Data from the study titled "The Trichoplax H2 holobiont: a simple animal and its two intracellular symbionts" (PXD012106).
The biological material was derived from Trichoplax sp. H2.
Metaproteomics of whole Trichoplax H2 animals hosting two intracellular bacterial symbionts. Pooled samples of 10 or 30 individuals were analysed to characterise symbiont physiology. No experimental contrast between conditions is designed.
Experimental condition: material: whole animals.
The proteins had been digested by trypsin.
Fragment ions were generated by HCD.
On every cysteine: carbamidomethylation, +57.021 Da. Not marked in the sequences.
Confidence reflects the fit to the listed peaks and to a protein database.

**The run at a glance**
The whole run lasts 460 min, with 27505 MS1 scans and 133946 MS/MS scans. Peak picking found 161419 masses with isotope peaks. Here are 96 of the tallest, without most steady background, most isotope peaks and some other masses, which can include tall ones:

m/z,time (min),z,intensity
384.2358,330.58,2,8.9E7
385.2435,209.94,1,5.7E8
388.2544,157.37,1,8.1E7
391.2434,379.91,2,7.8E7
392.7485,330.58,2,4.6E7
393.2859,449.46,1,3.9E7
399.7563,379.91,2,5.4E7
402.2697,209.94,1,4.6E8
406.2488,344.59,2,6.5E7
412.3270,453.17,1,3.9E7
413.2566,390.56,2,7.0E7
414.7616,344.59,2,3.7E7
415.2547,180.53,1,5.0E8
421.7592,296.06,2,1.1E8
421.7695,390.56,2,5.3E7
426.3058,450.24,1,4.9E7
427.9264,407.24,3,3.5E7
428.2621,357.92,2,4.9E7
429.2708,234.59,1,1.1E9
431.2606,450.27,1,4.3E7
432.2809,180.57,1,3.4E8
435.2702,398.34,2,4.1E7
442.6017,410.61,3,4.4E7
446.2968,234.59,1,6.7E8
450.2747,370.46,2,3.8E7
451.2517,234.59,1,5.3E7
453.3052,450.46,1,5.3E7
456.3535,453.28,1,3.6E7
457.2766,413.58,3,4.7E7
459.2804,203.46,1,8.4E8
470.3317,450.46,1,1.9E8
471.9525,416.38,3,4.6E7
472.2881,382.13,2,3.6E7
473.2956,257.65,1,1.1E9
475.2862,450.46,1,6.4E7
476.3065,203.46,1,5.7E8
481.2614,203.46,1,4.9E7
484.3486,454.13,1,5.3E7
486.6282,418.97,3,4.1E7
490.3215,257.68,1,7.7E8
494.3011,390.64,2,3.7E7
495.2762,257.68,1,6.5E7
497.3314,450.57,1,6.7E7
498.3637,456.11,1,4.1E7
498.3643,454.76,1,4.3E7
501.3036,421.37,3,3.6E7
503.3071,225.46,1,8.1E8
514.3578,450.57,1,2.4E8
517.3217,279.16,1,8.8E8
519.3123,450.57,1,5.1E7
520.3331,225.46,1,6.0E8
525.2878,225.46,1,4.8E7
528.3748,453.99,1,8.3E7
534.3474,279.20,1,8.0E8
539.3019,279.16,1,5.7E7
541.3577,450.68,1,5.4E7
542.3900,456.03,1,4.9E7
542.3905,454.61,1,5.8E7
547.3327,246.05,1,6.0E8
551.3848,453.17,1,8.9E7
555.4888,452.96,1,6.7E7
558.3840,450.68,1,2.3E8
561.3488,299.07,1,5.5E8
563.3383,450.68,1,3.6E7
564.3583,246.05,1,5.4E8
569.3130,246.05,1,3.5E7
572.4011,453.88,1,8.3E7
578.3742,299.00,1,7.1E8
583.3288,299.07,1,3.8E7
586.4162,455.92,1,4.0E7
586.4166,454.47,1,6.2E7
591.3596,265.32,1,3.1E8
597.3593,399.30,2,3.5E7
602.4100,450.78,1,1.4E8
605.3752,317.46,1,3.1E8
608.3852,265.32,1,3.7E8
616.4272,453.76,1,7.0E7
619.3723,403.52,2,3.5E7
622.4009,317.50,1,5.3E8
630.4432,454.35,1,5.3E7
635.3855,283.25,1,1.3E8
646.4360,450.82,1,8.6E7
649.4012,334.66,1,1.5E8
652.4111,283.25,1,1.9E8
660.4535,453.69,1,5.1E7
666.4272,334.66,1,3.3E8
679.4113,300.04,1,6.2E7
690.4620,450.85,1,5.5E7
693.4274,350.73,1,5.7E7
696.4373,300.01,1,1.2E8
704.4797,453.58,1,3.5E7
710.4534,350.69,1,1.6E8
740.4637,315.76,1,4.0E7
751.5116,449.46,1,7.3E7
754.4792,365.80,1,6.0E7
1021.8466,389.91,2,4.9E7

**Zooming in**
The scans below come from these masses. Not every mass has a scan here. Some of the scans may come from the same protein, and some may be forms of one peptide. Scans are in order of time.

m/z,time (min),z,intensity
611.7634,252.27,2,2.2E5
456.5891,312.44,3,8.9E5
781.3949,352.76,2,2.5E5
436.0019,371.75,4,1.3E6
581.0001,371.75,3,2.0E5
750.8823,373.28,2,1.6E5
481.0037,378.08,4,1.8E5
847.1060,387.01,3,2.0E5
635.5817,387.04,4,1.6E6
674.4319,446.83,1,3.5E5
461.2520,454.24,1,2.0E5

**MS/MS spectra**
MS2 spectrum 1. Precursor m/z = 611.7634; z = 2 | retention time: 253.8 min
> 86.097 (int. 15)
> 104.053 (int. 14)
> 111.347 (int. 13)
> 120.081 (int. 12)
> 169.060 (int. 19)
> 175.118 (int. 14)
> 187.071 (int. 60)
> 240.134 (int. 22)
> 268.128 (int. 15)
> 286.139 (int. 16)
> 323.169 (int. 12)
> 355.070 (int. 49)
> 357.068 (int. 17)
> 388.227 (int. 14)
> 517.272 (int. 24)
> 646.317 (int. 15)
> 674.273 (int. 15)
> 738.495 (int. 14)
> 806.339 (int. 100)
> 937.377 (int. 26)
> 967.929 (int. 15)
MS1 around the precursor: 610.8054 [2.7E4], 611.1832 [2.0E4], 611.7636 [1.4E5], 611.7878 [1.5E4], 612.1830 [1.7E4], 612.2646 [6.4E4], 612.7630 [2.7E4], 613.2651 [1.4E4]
Assignments: y1 (175.118) | y3 (388.227) | y4 (517.272) | y5 (646.317) | y6 (806.339) | y7 (937.377) | b2 (187.071) | b3 (286.139) | b2-H2O (169.060) | b3-H2O (268.128) | imm. M (104.053)
Putative peptide: EGVMCEENVR
Estimated probability: 99%
Runners-up: none found
Protein: Tr-type G domain-containing protein (TRIADDRAFT_37398, B3RSP1, Trichoplax adhaerens)

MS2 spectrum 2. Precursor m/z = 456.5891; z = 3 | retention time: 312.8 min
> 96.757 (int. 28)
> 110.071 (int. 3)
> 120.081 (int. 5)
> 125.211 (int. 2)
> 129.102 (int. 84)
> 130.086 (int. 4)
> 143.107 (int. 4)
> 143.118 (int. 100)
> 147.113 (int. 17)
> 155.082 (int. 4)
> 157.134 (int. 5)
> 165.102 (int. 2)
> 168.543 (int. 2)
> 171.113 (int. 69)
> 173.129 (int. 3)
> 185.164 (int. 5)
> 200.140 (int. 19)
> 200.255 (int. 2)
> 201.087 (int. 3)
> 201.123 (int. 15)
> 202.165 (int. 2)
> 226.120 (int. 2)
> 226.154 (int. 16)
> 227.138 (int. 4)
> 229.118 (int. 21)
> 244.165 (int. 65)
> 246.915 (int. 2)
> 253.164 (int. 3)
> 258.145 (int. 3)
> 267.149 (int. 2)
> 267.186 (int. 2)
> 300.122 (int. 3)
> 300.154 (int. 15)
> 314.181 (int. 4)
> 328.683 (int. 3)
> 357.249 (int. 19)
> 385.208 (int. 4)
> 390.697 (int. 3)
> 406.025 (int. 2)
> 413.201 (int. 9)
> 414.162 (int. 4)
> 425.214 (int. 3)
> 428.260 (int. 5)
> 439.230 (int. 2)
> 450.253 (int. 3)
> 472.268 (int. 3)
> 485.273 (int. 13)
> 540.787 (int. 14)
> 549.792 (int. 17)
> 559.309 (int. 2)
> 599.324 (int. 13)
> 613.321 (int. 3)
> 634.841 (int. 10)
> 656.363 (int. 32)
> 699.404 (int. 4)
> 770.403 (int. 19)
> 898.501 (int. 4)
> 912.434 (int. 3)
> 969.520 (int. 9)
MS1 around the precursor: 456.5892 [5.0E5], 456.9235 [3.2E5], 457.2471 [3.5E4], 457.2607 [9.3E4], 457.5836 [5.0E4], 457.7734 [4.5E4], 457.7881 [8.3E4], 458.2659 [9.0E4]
Assignments: y1 (147.113) | y2 (244.165) | y3 (357.249) | y5 (559.309) | y6 (656.363) | y6^2 (328.683) | y7 (770.403) | y8 (898.501) | y9^2 (485.273) | y10^2 (549.792) | y11^2 (599.324) | y12^2 (634.841) | b2 (171.113) | y1-H2O (129.102) | y1-NH3 (130.086) | y2-H2O (226.154) | y2-NH3 (227.138) | y10-H2O^2 (540.787) | a2 (143.118) | AK internal (200.140) | EA internal (201.087) | VE-CO internal (201.123) | VE internal (229.118) | AVE internal (300.154) | AKN internal (314.181) | PSDL internal (413.201) | NPSD internal (414.162)
Putative peptide: VAVEAKNPSDLPK
Estimated probability: 99%
Runners-up: none found
Protein: Tr-type G domain-containing protein (TRIADDRAFT_37398, B3RSP1, Trichoplax adhaerens)

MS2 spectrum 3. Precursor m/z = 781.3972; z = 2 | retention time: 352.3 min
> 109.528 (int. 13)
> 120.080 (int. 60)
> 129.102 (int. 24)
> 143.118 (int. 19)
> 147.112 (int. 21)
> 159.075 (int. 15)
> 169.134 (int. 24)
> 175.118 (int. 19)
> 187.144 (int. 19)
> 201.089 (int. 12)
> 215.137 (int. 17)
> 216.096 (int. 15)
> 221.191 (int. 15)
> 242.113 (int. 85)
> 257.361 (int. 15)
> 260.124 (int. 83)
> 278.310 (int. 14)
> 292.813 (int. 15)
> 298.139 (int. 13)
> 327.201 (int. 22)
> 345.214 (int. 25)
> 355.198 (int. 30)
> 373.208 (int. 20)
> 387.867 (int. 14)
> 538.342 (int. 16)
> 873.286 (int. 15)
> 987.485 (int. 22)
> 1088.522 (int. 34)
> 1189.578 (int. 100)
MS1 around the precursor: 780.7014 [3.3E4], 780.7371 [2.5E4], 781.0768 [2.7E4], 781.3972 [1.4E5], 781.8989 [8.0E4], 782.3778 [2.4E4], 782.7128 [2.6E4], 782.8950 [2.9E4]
Assignments: y1 (147.112) | y8 (987.485) | y9 (1088.522) | y10 (1189.578) | b2 (159.075) | b3 (260.124) | b4 (373.208) | y1-H2O (129.102) | b3-H2O (242.113) | b4-H2O (355.198) | a4 (345.214) | TI-CO internal (187.144) | TI internal (215.137) | imm. F (120.080)
Putative peptide: TGTITTFEEAHNLK
Estimated probability: 90%
Runners-up: none found
Protein: Tr-type G domain-containing protein (TRIADDRAFT_37398, B3RSP1, Trichoplax adhaerens)

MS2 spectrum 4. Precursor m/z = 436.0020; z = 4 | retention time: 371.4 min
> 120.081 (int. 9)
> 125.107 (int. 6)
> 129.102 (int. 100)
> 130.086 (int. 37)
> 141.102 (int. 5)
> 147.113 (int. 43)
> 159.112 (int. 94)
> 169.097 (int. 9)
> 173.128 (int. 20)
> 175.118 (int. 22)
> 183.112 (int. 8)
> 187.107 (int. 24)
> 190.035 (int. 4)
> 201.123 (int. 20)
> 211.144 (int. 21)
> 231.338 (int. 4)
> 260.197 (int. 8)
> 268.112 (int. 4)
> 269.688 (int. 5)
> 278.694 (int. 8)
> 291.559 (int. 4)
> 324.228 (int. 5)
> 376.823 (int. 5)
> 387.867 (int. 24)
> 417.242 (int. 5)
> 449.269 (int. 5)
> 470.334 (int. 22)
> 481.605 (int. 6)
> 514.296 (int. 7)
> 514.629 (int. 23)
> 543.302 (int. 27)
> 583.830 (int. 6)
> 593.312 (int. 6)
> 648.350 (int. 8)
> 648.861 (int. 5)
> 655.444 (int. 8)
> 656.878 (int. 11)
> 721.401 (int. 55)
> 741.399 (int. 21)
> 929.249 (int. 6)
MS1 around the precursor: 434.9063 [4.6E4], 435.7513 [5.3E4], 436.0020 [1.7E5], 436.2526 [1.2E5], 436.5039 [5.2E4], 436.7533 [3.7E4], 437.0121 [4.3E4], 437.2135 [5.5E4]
Assignments: y1 (147.113) | y2 (260.197) | y4 (470.334) | y6 (655.444) | y11^2 (656.878) | y12^2 (721.401) | y13^3 (514.296) | y14^3 (543.302) | b2 (201.123) | b13^2 (741.399) | y1-H2O (129.102) | y1-NH3 (130.086) | b2-H2O (183.112) | a2 (173.128) | SV-CO internal (159.112) | SV-H2O internal (169.097) | SV internal (187.107) | PL internal (211.144) | PLL internal (324.228)
Putative peptide: LSVEDREKEGKPLLK
Estimated probability: 99%
Runners-up: none found
Protein: Tr-type G domain-containing protein (TRIADDRAFT_37398, B3RSP1, Trichoplax adhaerens)

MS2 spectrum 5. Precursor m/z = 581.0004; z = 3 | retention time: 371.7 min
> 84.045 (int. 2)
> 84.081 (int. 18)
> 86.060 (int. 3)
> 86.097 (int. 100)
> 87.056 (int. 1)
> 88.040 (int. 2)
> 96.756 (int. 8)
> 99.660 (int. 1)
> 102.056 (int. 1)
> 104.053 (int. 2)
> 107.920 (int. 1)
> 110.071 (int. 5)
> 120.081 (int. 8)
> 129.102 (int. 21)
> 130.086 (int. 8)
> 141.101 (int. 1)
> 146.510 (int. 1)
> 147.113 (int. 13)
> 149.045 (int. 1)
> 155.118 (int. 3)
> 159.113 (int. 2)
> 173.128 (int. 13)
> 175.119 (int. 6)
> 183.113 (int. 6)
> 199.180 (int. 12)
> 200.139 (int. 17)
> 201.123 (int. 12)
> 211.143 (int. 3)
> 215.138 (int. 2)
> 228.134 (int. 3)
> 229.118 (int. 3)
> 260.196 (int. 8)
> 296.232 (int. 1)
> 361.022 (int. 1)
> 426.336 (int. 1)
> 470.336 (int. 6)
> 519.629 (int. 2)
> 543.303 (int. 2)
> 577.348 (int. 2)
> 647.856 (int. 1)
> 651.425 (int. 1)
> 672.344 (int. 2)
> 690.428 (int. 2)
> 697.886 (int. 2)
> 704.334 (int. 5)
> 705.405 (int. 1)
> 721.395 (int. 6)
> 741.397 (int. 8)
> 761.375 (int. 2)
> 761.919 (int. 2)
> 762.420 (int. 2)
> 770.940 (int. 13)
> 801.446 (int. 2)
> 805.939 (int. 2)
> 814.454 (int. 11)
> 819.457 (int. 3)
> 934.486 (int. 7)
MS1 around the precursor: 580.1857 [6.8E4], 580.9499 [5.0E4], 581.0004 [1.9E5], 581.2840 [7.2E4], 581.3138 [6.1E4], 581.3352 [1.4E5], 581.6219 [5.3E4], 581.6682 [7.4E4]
The same neutral mass as scan 4, at another charge and at about the same time. The peaks in common include that scan's b2, b13^2, y1, y2, y4, y12^2 and y14^3.
Assignments: y1 (147.113) | y2 (260.196) | y4 (470.336) | y12^2 (721.395) | y13^2 (770.940) | y14^2 (814.454) | y14^3 (543.303) | b2 (201.123) | b13^2 (741.397) | y1-H2O (129.102) | y1-NH3 (130.086) | y13-H2O^2 (761.919) | y13-NH3^2 (762.420) | y14-NH3^2 (805.939) | b2-H2O (183.113) | a2 (173.128) | PL internal (211.143) | VE internal (229.118) | imm. E-H2O (84.045) | imm. K-NH3 (84.081) | imm. L/I (86.097) | imm. D (88.040) | imm. E (102.056)
Putative peptide: LSVEDREKEGKPLLK
Estimated probability: 90%
Runners-up: none found
Protein: Tr-type G domain-containing protein (TRIADDRAFT_37398, B3RSP1, Trichoplax adhaerens)

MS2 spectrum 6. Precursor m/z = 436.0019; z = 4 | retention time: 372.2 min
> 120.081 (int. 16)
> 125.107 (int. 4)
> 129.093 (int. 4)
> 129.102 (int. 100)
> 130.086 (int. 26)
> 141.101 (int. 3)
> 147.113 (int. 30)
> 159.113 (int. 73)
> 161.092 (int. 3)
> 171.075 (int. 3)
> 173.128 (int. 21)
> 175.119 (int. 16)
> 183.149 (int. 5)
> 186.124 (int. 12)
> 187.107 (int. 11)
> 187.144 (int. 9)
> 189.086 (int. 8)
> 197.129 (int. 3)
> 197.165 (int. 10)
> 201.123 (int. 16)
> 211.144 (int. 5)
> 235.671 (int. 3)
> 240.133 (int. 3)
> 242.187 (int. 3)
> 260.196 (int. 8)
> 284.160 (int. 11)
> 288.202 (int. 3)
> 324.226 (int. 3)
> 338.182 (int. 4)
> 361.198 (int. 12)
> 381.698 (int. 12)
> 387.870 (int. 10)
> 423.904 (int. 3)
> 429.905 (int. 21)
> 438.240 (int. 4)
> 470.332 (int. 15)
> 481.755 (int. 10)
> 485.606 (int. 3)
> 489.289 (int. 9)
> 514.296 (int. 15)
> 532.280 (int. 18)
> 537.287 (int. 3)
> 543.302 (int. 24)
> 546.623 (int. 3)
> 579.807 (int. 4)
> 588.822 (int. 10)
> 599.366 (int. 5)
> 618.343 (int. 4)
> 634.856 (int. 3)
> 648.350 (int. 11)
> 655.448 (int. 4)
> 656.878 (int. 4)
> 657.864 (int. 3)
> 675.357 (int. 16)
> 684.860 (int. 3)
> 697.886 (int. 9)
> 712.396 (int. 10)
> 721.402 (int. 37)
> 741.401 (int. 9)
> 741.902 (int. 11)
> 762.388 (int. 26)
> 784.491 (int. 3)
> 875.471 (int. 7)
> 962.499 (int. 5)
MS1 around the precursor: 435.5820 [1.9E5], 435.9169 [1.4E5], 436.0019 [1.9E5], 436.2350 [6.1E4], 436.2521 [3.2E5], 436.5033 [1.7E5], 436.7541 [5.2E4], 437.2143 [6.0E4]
The same precursor as scan 4. Recurring here: that scan's y1, y2, y4, y6, y11^2, y12^2, y13^3 and y14^3.
Assignments: y1 (147.113) | y2 (260.196) | y3^2 (187.144) | y4 (470.332) | y4^2 (235.671) | y6 (655.448) | y7 (784.491) | y10^2 (599.366) | y11^2 (656.878) | y12^2 (721.402) | y13^3 (514.296) | y14^3 (543.302) | b2 (201.123) | b12^2 (684.860) | b13^2 (741.401) | y1-H2O (129.102) | y1-NH3 (130.086) | y2-H2O (242.187) | y12-H2O^2 (712.396) | a2 (173.128) | PLL internal (324.226) | b13^2 M+1 (741.902)
Putative peptide: LSVEDREKEGKPLLK
Estimated probability: 99%
Runners-up: none found
Protein: Tr-type G domain-containing protein (TRIADDRAFT_37398, B3RSP1, Trichoplax adhaerens)

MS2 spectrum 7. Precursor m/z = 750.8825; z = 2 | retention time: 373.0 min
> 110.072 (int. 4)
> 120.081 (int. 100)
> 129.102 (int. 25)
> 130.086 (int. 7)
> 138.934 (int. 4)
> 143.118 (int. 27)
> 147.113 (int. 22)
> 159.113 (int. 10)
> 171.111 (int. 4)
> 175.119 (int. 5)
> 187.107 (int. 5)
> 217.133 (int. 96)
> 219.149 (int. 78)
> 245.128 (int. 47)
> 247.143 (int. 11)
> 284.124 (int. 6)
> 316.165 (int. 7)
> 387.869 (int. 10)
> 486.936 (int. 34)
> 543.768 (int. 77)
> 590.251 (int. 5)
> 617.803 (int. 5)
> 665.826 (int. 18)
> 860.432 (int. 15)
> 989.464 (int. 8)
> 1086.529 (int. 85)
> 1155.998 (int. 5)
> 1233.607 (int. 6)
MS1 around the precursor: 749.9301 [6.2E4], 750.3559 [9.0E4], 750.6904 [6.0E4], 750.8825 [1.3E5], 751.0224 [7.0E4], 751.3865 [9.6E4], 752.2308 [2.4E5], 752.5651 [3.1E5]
Assignments: y1 (147.113) | y8 (860.432) | y9 (989.464) | y10 (1086.529) | y10^2 (543.768) | y11 (1233.607) | y12^2 (665.826) | b2 (171.111) | y1-H2O (129.102) | y1-NH3 (130.086) | a2 (143.118) | PF-CO internal (217.133) | PF internal (245.128) | PEG internal (284.124) | imm. F (120.081)
Putative peptide: AVPFPEGLAEDIDK
Estimated probability: 90%
Runners-up: none found
Protein: Tr-type G domain-containing protein (TRIADDRAFT_37398, B3RSP1, Trichoplax adhaerens)

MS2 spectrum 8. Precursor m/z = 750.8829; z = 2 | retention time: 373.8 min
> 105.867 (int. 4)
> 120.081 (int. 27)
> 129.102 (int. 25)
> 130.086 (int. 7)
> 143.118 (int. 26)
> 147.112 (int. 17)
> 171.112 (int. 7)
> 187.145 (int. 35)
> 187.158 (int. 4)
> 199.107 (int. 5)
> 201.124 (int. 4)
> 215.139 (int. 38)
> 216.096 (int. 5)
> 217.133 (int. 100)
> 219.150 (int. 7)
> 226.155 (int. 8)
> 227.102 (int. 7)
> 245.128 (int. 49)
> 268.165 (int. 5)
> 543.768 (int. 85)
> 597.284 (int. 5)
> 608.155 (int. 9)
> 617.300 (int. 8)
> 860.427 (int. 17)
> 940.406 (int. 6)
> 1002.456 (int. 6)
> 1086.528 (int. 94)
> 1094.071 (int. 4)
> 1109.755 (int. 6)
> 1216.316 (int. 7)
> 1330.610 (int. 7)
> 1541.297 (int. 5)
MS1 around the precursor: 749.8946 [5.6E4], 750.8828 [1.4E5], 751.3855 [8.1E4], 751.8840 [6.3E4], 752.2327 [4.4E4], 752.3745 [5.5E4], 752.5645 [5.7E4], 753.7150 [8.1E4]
The same precursor as scan 7. Shared peaks include that scan's b2, y1, y8, y10 and y10^2.
Assignments: y1 (147.112) | y8 (860.427) | y10 (1086.528) | y10^2 (543.768) | y11^2 (617.300) | b2 (171.112) | b3 (268.165) | y1-H2O (129.102) | y1-NH3 (130.086) | a2 (143.118) | PE-CO internal (199.107) | PF-CO internal (217.133) | PE internal (227.102) | PF internal (245.128) | PEGLAE internal (597.284) | imm. F (120.081)
Putative peptide: AVPFPEGLAEDIDK
Estimated probability: 90%
Runners-up: none found
Protein: Tr-type G domain-containing protein (TRIADDRAFT_37398, B3RSP1, Trichoplax adhaerens)

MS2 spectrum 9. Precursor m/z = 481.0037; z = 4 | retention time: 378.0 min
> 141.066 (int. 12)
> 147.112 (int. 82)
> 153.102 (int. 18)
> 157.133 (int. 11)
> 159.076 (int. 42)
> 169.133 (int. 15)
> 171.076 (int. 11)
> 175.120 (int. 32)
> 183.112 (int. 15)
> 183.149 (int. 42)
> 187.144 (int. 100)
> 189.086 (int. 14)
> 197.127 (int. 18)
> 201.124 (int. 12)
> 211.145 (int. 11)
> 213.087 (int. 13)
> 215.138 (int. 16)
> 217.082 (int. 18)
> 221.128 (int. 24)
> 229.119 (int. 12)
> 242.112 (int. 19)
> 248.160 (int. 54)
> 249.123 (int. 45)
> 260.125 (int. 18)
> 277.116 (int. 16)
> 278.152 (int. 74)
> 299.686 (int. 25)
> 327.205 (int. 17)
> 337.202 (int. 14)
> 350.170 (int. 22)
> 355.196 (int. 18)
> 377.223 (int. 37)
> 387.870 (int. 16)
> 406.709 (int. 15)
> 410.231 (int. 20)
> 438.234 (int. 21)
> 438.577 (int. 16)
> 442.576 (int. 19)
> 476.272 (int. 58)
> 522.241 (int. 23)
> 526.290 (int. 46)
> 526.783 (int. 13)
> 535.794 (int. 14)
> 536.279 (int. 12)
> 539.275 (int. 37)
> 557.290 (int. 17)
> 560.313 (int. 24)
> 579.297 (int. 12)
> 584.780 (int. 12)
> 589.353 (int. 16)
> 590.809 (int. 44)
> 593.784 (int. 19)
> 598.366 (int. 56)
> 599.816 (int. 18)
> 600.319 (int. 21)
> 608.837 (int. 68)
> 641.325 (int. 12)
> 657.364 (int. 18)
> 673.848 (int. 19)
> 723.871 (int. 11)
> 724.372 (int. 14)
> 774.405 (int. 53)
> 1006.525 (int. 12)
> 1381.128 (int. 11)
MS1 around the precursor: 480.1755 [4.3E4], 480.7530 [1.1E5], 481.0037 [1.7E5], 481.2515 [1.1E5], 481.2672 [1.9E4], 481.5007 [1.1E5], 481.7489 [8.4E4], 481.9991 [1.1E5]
Assignments: y1 (147.112) | y2 (278.152) | y3 (377.223) | y10^2 (599.816) | y12^2 (723.871) | y13^2 (774.405) | b2 (159.076) | b3 (260.125) | y9-H2O^2 (526.290) | y9-NH3^2 (526.783) | y10-H2O^2 (590.809) | b2-H2O (141.066) | b3-H2O (242.112) | b4-H2O (355.196) | b6-H2O (557.290) | TTF internal (350.170) | y10^2 M+1 (600.319) | y12^2 M+1 (724.372)
Putative peptide: TGTITTFEEAHNLKVMK with an M+1 precursor
Estimated probability: 99%
Runners-up: none found
Protein: Tr-type G domain-containing protein (TRIADDRAFT_37398, B3RSP1, Trichoplax adhaerens)

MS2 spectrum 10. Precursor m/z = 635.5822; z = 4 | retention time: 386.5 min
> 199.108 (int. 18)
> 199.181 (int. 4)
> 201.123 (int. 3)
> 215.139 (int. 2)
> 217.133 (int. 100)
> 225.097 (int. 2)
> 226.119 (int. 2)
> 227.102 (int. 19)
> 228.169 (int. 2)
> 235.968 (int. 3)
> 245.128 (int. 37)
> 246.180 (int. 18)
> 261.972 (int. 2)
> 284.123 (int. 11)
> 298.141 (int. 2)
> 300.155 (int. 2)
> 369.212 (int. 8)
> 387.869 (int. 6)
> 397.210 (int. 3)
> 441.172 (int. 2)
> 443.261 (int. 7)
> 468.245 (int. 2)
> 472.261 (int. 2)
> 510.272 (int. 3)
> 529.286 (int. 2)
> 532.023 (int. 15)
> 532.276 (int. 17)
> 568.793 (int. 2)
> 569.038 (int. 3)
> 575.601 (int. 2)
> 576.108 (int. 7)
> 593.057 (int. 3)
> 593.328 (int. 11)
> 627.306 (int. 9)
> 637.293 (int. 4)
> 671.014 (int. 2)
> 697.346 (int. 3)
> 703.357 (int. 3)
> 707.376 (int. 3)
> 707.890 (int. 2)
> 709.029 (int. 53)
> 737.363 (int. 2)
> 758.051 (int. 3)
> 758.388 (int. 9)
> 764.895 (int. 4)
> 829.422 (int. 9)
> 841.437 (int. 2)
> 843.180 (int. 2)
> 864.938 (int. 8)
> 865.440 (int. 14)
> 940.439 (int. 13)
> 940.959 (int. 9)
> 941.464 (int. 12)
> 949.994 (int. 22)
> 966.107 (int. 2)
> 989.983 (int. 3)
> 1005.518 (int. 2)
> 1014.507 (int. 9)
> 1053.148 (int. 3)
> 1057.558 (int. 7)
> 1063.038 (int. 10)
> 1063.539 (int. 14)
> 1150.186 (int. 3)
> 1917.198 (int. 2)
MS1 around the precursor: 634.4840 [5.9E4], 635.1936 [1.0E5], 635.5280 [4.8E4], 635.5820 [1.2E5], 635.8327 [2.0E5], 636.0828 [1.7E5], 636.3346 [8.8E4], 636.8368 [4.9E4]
Assignments: y2 (246.180) | y8^2 (443.261) | y10 (1057.558) | y10^2 (529.286) | y11^2 (593.328) | y13^2 (707.376) | y14^2 (764.895) | y14^3 (510.272) | y15^2 (829.422) | y16^2 (864.938) | y18^2 (949.994) | y19^2 (1014.507) | y20^2 (1063.038) | y20^3 (709.029) | y21^3 (758.051) | y21^4 (568.793) | y22^4 (593.057) | b20^3 (703.357) | y2-H2O (228.169) | y18-NH3^2 (941.464) | y19-H2O^2 (1005.518) | PEG internal (284.123) | EGL internal (300.155) | PEGLA internal (468.245) | y21^4 M+1 (569.038) | y16^2 M+1 (865.440) | y20^2 M+1 (1063.539)
Putative peptide: AVPFPEGLAEDIDKGDVTPRGEVK
Estimated probability: 99%
Runners-up: none found
Protein: Tr-type G domain-containing protein (TRIADDRAFT_37398, B3RSP1, Trichoplax adhaerens)

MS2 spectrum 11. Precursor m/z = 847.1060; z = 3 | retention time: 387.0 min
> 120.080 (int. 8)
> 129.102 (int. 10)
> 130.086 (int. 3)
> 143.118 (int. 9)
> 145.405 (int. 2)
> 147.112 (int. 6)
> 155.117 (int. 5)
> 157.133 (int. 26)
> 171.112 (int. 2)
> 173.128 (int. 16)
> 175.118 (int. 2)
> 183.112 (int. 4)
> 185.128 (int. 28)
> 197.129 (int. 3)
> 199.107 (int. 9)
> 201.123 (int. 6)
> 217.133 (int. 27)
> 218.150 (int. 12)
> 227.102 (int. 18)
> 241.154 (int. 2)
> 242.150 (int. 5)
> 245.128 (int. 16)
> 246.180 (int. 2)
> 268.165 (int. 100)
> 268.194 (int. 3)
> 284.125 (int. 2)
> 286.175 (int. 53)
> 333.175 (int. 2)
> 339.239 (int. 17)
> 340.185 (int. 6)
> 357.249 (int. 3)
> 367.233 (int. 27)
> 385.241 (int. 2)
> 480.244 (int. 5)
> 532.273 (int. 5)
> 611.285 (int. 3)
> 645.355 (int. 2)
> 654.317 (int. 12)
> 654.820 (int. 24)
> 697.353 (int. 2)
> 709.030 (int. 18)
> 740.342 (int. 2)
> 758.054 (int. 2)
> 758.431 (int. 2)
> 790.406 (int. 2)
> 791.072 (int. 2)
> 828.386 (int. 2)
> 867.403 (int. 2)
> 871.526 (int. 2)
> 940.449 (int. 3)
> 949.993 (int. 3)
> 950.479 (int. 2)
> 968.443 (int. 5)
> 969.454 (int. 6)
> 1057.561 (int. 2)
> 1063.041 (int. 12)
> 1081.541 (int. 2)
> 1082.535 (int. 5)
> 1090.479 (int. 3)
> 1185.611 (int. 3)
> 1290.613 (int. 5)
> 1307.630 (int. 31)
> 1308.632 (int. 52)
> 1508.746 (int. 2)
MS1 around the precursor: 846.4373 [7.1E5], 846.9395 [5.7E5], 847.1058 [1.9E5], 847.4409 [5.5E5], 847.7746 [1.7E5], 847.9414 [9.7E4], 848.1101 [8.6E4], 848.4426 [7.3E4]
Same neutral mass as scan 10, in a different charge state and at about the same time. Recurring here: that scan's y2, y10, y18^2, y20^2 and y21^3.
Assignments: y1 (147.112) | y2 (246.180) | y10 (1057.561) | y18^2 (949.993) | y20^2 (1063.041) | y21^3 (758.054) | y22^3 (790.406) | b2 (171.112) | b3 (268.165) | y1-H2O (129.102) | y1-NH3 (130.086) | a2 (143.118) | GLA internal (242.150) | PEG internal (284.125) | imm. F (120.080)
Putative peptide: AVPFPEGLAEDIDKGDVTPRGEVK
Estimated probability: 90%
Runners-up: none found
Protein: Tr-type G domain-containing protein (TRIADDRAFT_37398, B3RSP1, Trichoplax adhaerens)
Likely also present: ALTVPELTQQMFDAK/2 at m/z 846.44, with b2 (185.128) | y2 (218.150) | b3 (286.175) | y3 (333.175) | b4 (385.241) | y4 (480.244) | y5 (611.285) | y7 (867.403) | y8 (968.443) | y11 (1307.630)

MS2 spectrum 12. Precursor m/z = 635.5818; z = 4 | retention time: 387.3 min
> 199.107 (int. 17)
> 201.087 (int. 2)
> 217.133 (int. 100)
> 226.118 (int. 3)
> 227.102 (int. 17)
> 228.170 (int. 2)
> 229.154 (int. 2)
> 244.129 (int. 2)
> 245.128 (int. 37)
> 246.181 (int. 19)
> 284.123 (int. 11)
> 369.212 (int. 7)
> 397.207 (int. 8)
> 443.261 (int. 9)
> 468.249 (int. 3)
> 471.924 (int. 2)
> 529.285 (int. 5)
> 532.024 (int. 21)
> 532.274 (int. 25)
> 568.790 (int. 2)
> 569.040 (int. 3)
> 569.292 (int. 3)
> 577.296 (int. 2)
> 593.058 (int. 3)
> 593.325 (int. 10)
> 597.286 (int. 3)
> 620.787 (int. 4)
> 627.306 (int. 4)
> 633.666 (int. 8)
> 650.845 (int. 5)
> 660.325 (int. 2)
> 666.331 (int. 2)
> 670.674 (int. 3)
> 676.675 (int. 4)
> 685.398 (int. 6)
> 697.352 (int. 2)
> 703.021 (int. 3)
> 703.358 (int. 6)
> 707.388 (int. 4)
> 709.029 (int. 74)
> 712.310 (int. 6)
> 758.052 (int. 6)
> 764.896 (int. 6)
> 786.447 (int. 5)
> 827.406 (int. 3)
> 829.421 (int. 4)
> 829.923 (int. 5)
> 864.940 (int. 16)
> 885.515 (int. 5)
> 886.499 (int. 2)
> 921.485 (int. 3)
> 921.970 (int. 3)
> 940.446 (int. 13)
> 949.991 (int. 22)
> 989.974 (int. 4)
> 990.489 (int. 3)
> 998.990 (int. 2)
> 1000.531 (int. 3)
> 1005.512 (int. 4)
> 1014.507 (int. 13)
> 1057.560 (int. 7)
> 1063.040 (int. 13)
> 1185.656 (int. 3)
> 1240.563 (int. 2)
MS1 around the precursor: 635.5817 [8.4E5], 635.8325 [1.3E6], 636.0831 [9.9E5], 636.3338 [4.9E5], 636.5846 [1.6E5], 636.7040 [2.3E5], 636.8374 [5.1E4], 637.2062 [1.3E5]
The same precursor as scan 10. The peaks in common include scan 10's y16^2, y18^2, y19^2, y20^2, y20^3, y21^3, y21^4 and y22^4.
Assignments: y2 (246.181) | y6 (685.398) | y7 (786.447) | y8 (885.515) | y8^2 (443.261) | y9 (1000.531) | y10 (1057.560) | y10^2 (529.285) | y11 (1185.656) | y11^2 (593.325) | y12^2 (650.845) | y13^2 (707.388) | y13^3 (471.924) | y14^2 (764.896) | y15^2 (829.421) | y16^2 (864.940) | y17^2 (921.485) | y18^2 (949.991) | y18^3 (633.666) | y19^2 (1014.507) | y19^3 (676.675) | y20^2 (1063.040) | y20^3 (709.029) | y21^3 (758.052) | y21^4 (568.790) | y22^4 (593.058) | b20^3 (703.358) | y2-H2O (228.170) | y2-NH3 (229.154) | y19-H2O^2 (1005.512) | TP internal (199.107) | AE internal (201.087) | PF-CO internal (217.133) | PE internal (227.102) | DK internal (244.129) | PF internal (245.128) | PEG internal (284.123) | PEGL internal (397.207) | PEGLAE internal (597.286) | y21^4 M+1 (569.040) | y21^4 M+2 (569.292) | y15^2 M+1 (829.923)
Putative peptide: AVPFPEGLAEDIDKGDVTPRGEVK
Estimated probability: 99%
Runners-up: none found
Protein: Tr-type G domain-containing protein (TRIADDRAFT_37398, B3RSP1, Trichoplax adhaerens)

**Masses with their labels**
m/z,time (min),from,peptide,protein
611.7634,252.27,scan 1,EGVMCEENVR,Tr-type G domain-containing protein (B3RSP1)
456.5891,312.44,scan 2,VAVEAKNPSDLPK,Tr-type G domain-containing protein (B3RSP1)
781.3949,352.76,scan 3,TGTITTFEEAHNLK,Tr-type G domain-containing protein (B3RSP1)
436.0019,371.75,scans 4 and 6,LSVEDREKEGKPLLK,Tr-type G domain-containing protein (B3RSP1)
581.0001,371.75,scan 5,LSVEDREKEGKPLLK,Tr-type G domain-containing protein (B3RSP1)
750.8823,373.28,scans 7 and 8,AVPFPEGLAEDIDK,Tr-type G domain-containing protein (B3RSP1)
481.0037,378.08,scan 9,TGTITTFEEAHNLKVMK with an M+1 precursor,Tr-type G domain-containing protein (B3RSP1)
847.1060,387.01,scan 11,AVPFPEGLAEDIDKGDVTPRGEVK,Tr-type G domain-containing protein (B3RSP1)
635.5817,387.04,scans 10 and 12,AVPFPEGLAEDIDKGDVTPRGEVK,Tr-type G domain-containing protein (B3RSP1)
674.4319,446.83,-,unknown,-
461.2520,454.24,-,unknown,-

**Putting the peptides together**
- Scans 1, 2, 3, 4, 5, 6, 7, 8, 9, 10, 11 and 12: 7 peptides of Tr-type G domain-containing protein (TRIADDRAFT_37398, B3RSP1, Trichoplax adhaerens). These scans cover residues 293-307, 452-468, 477-489, 576-599 and 659-668 of its 828 residues.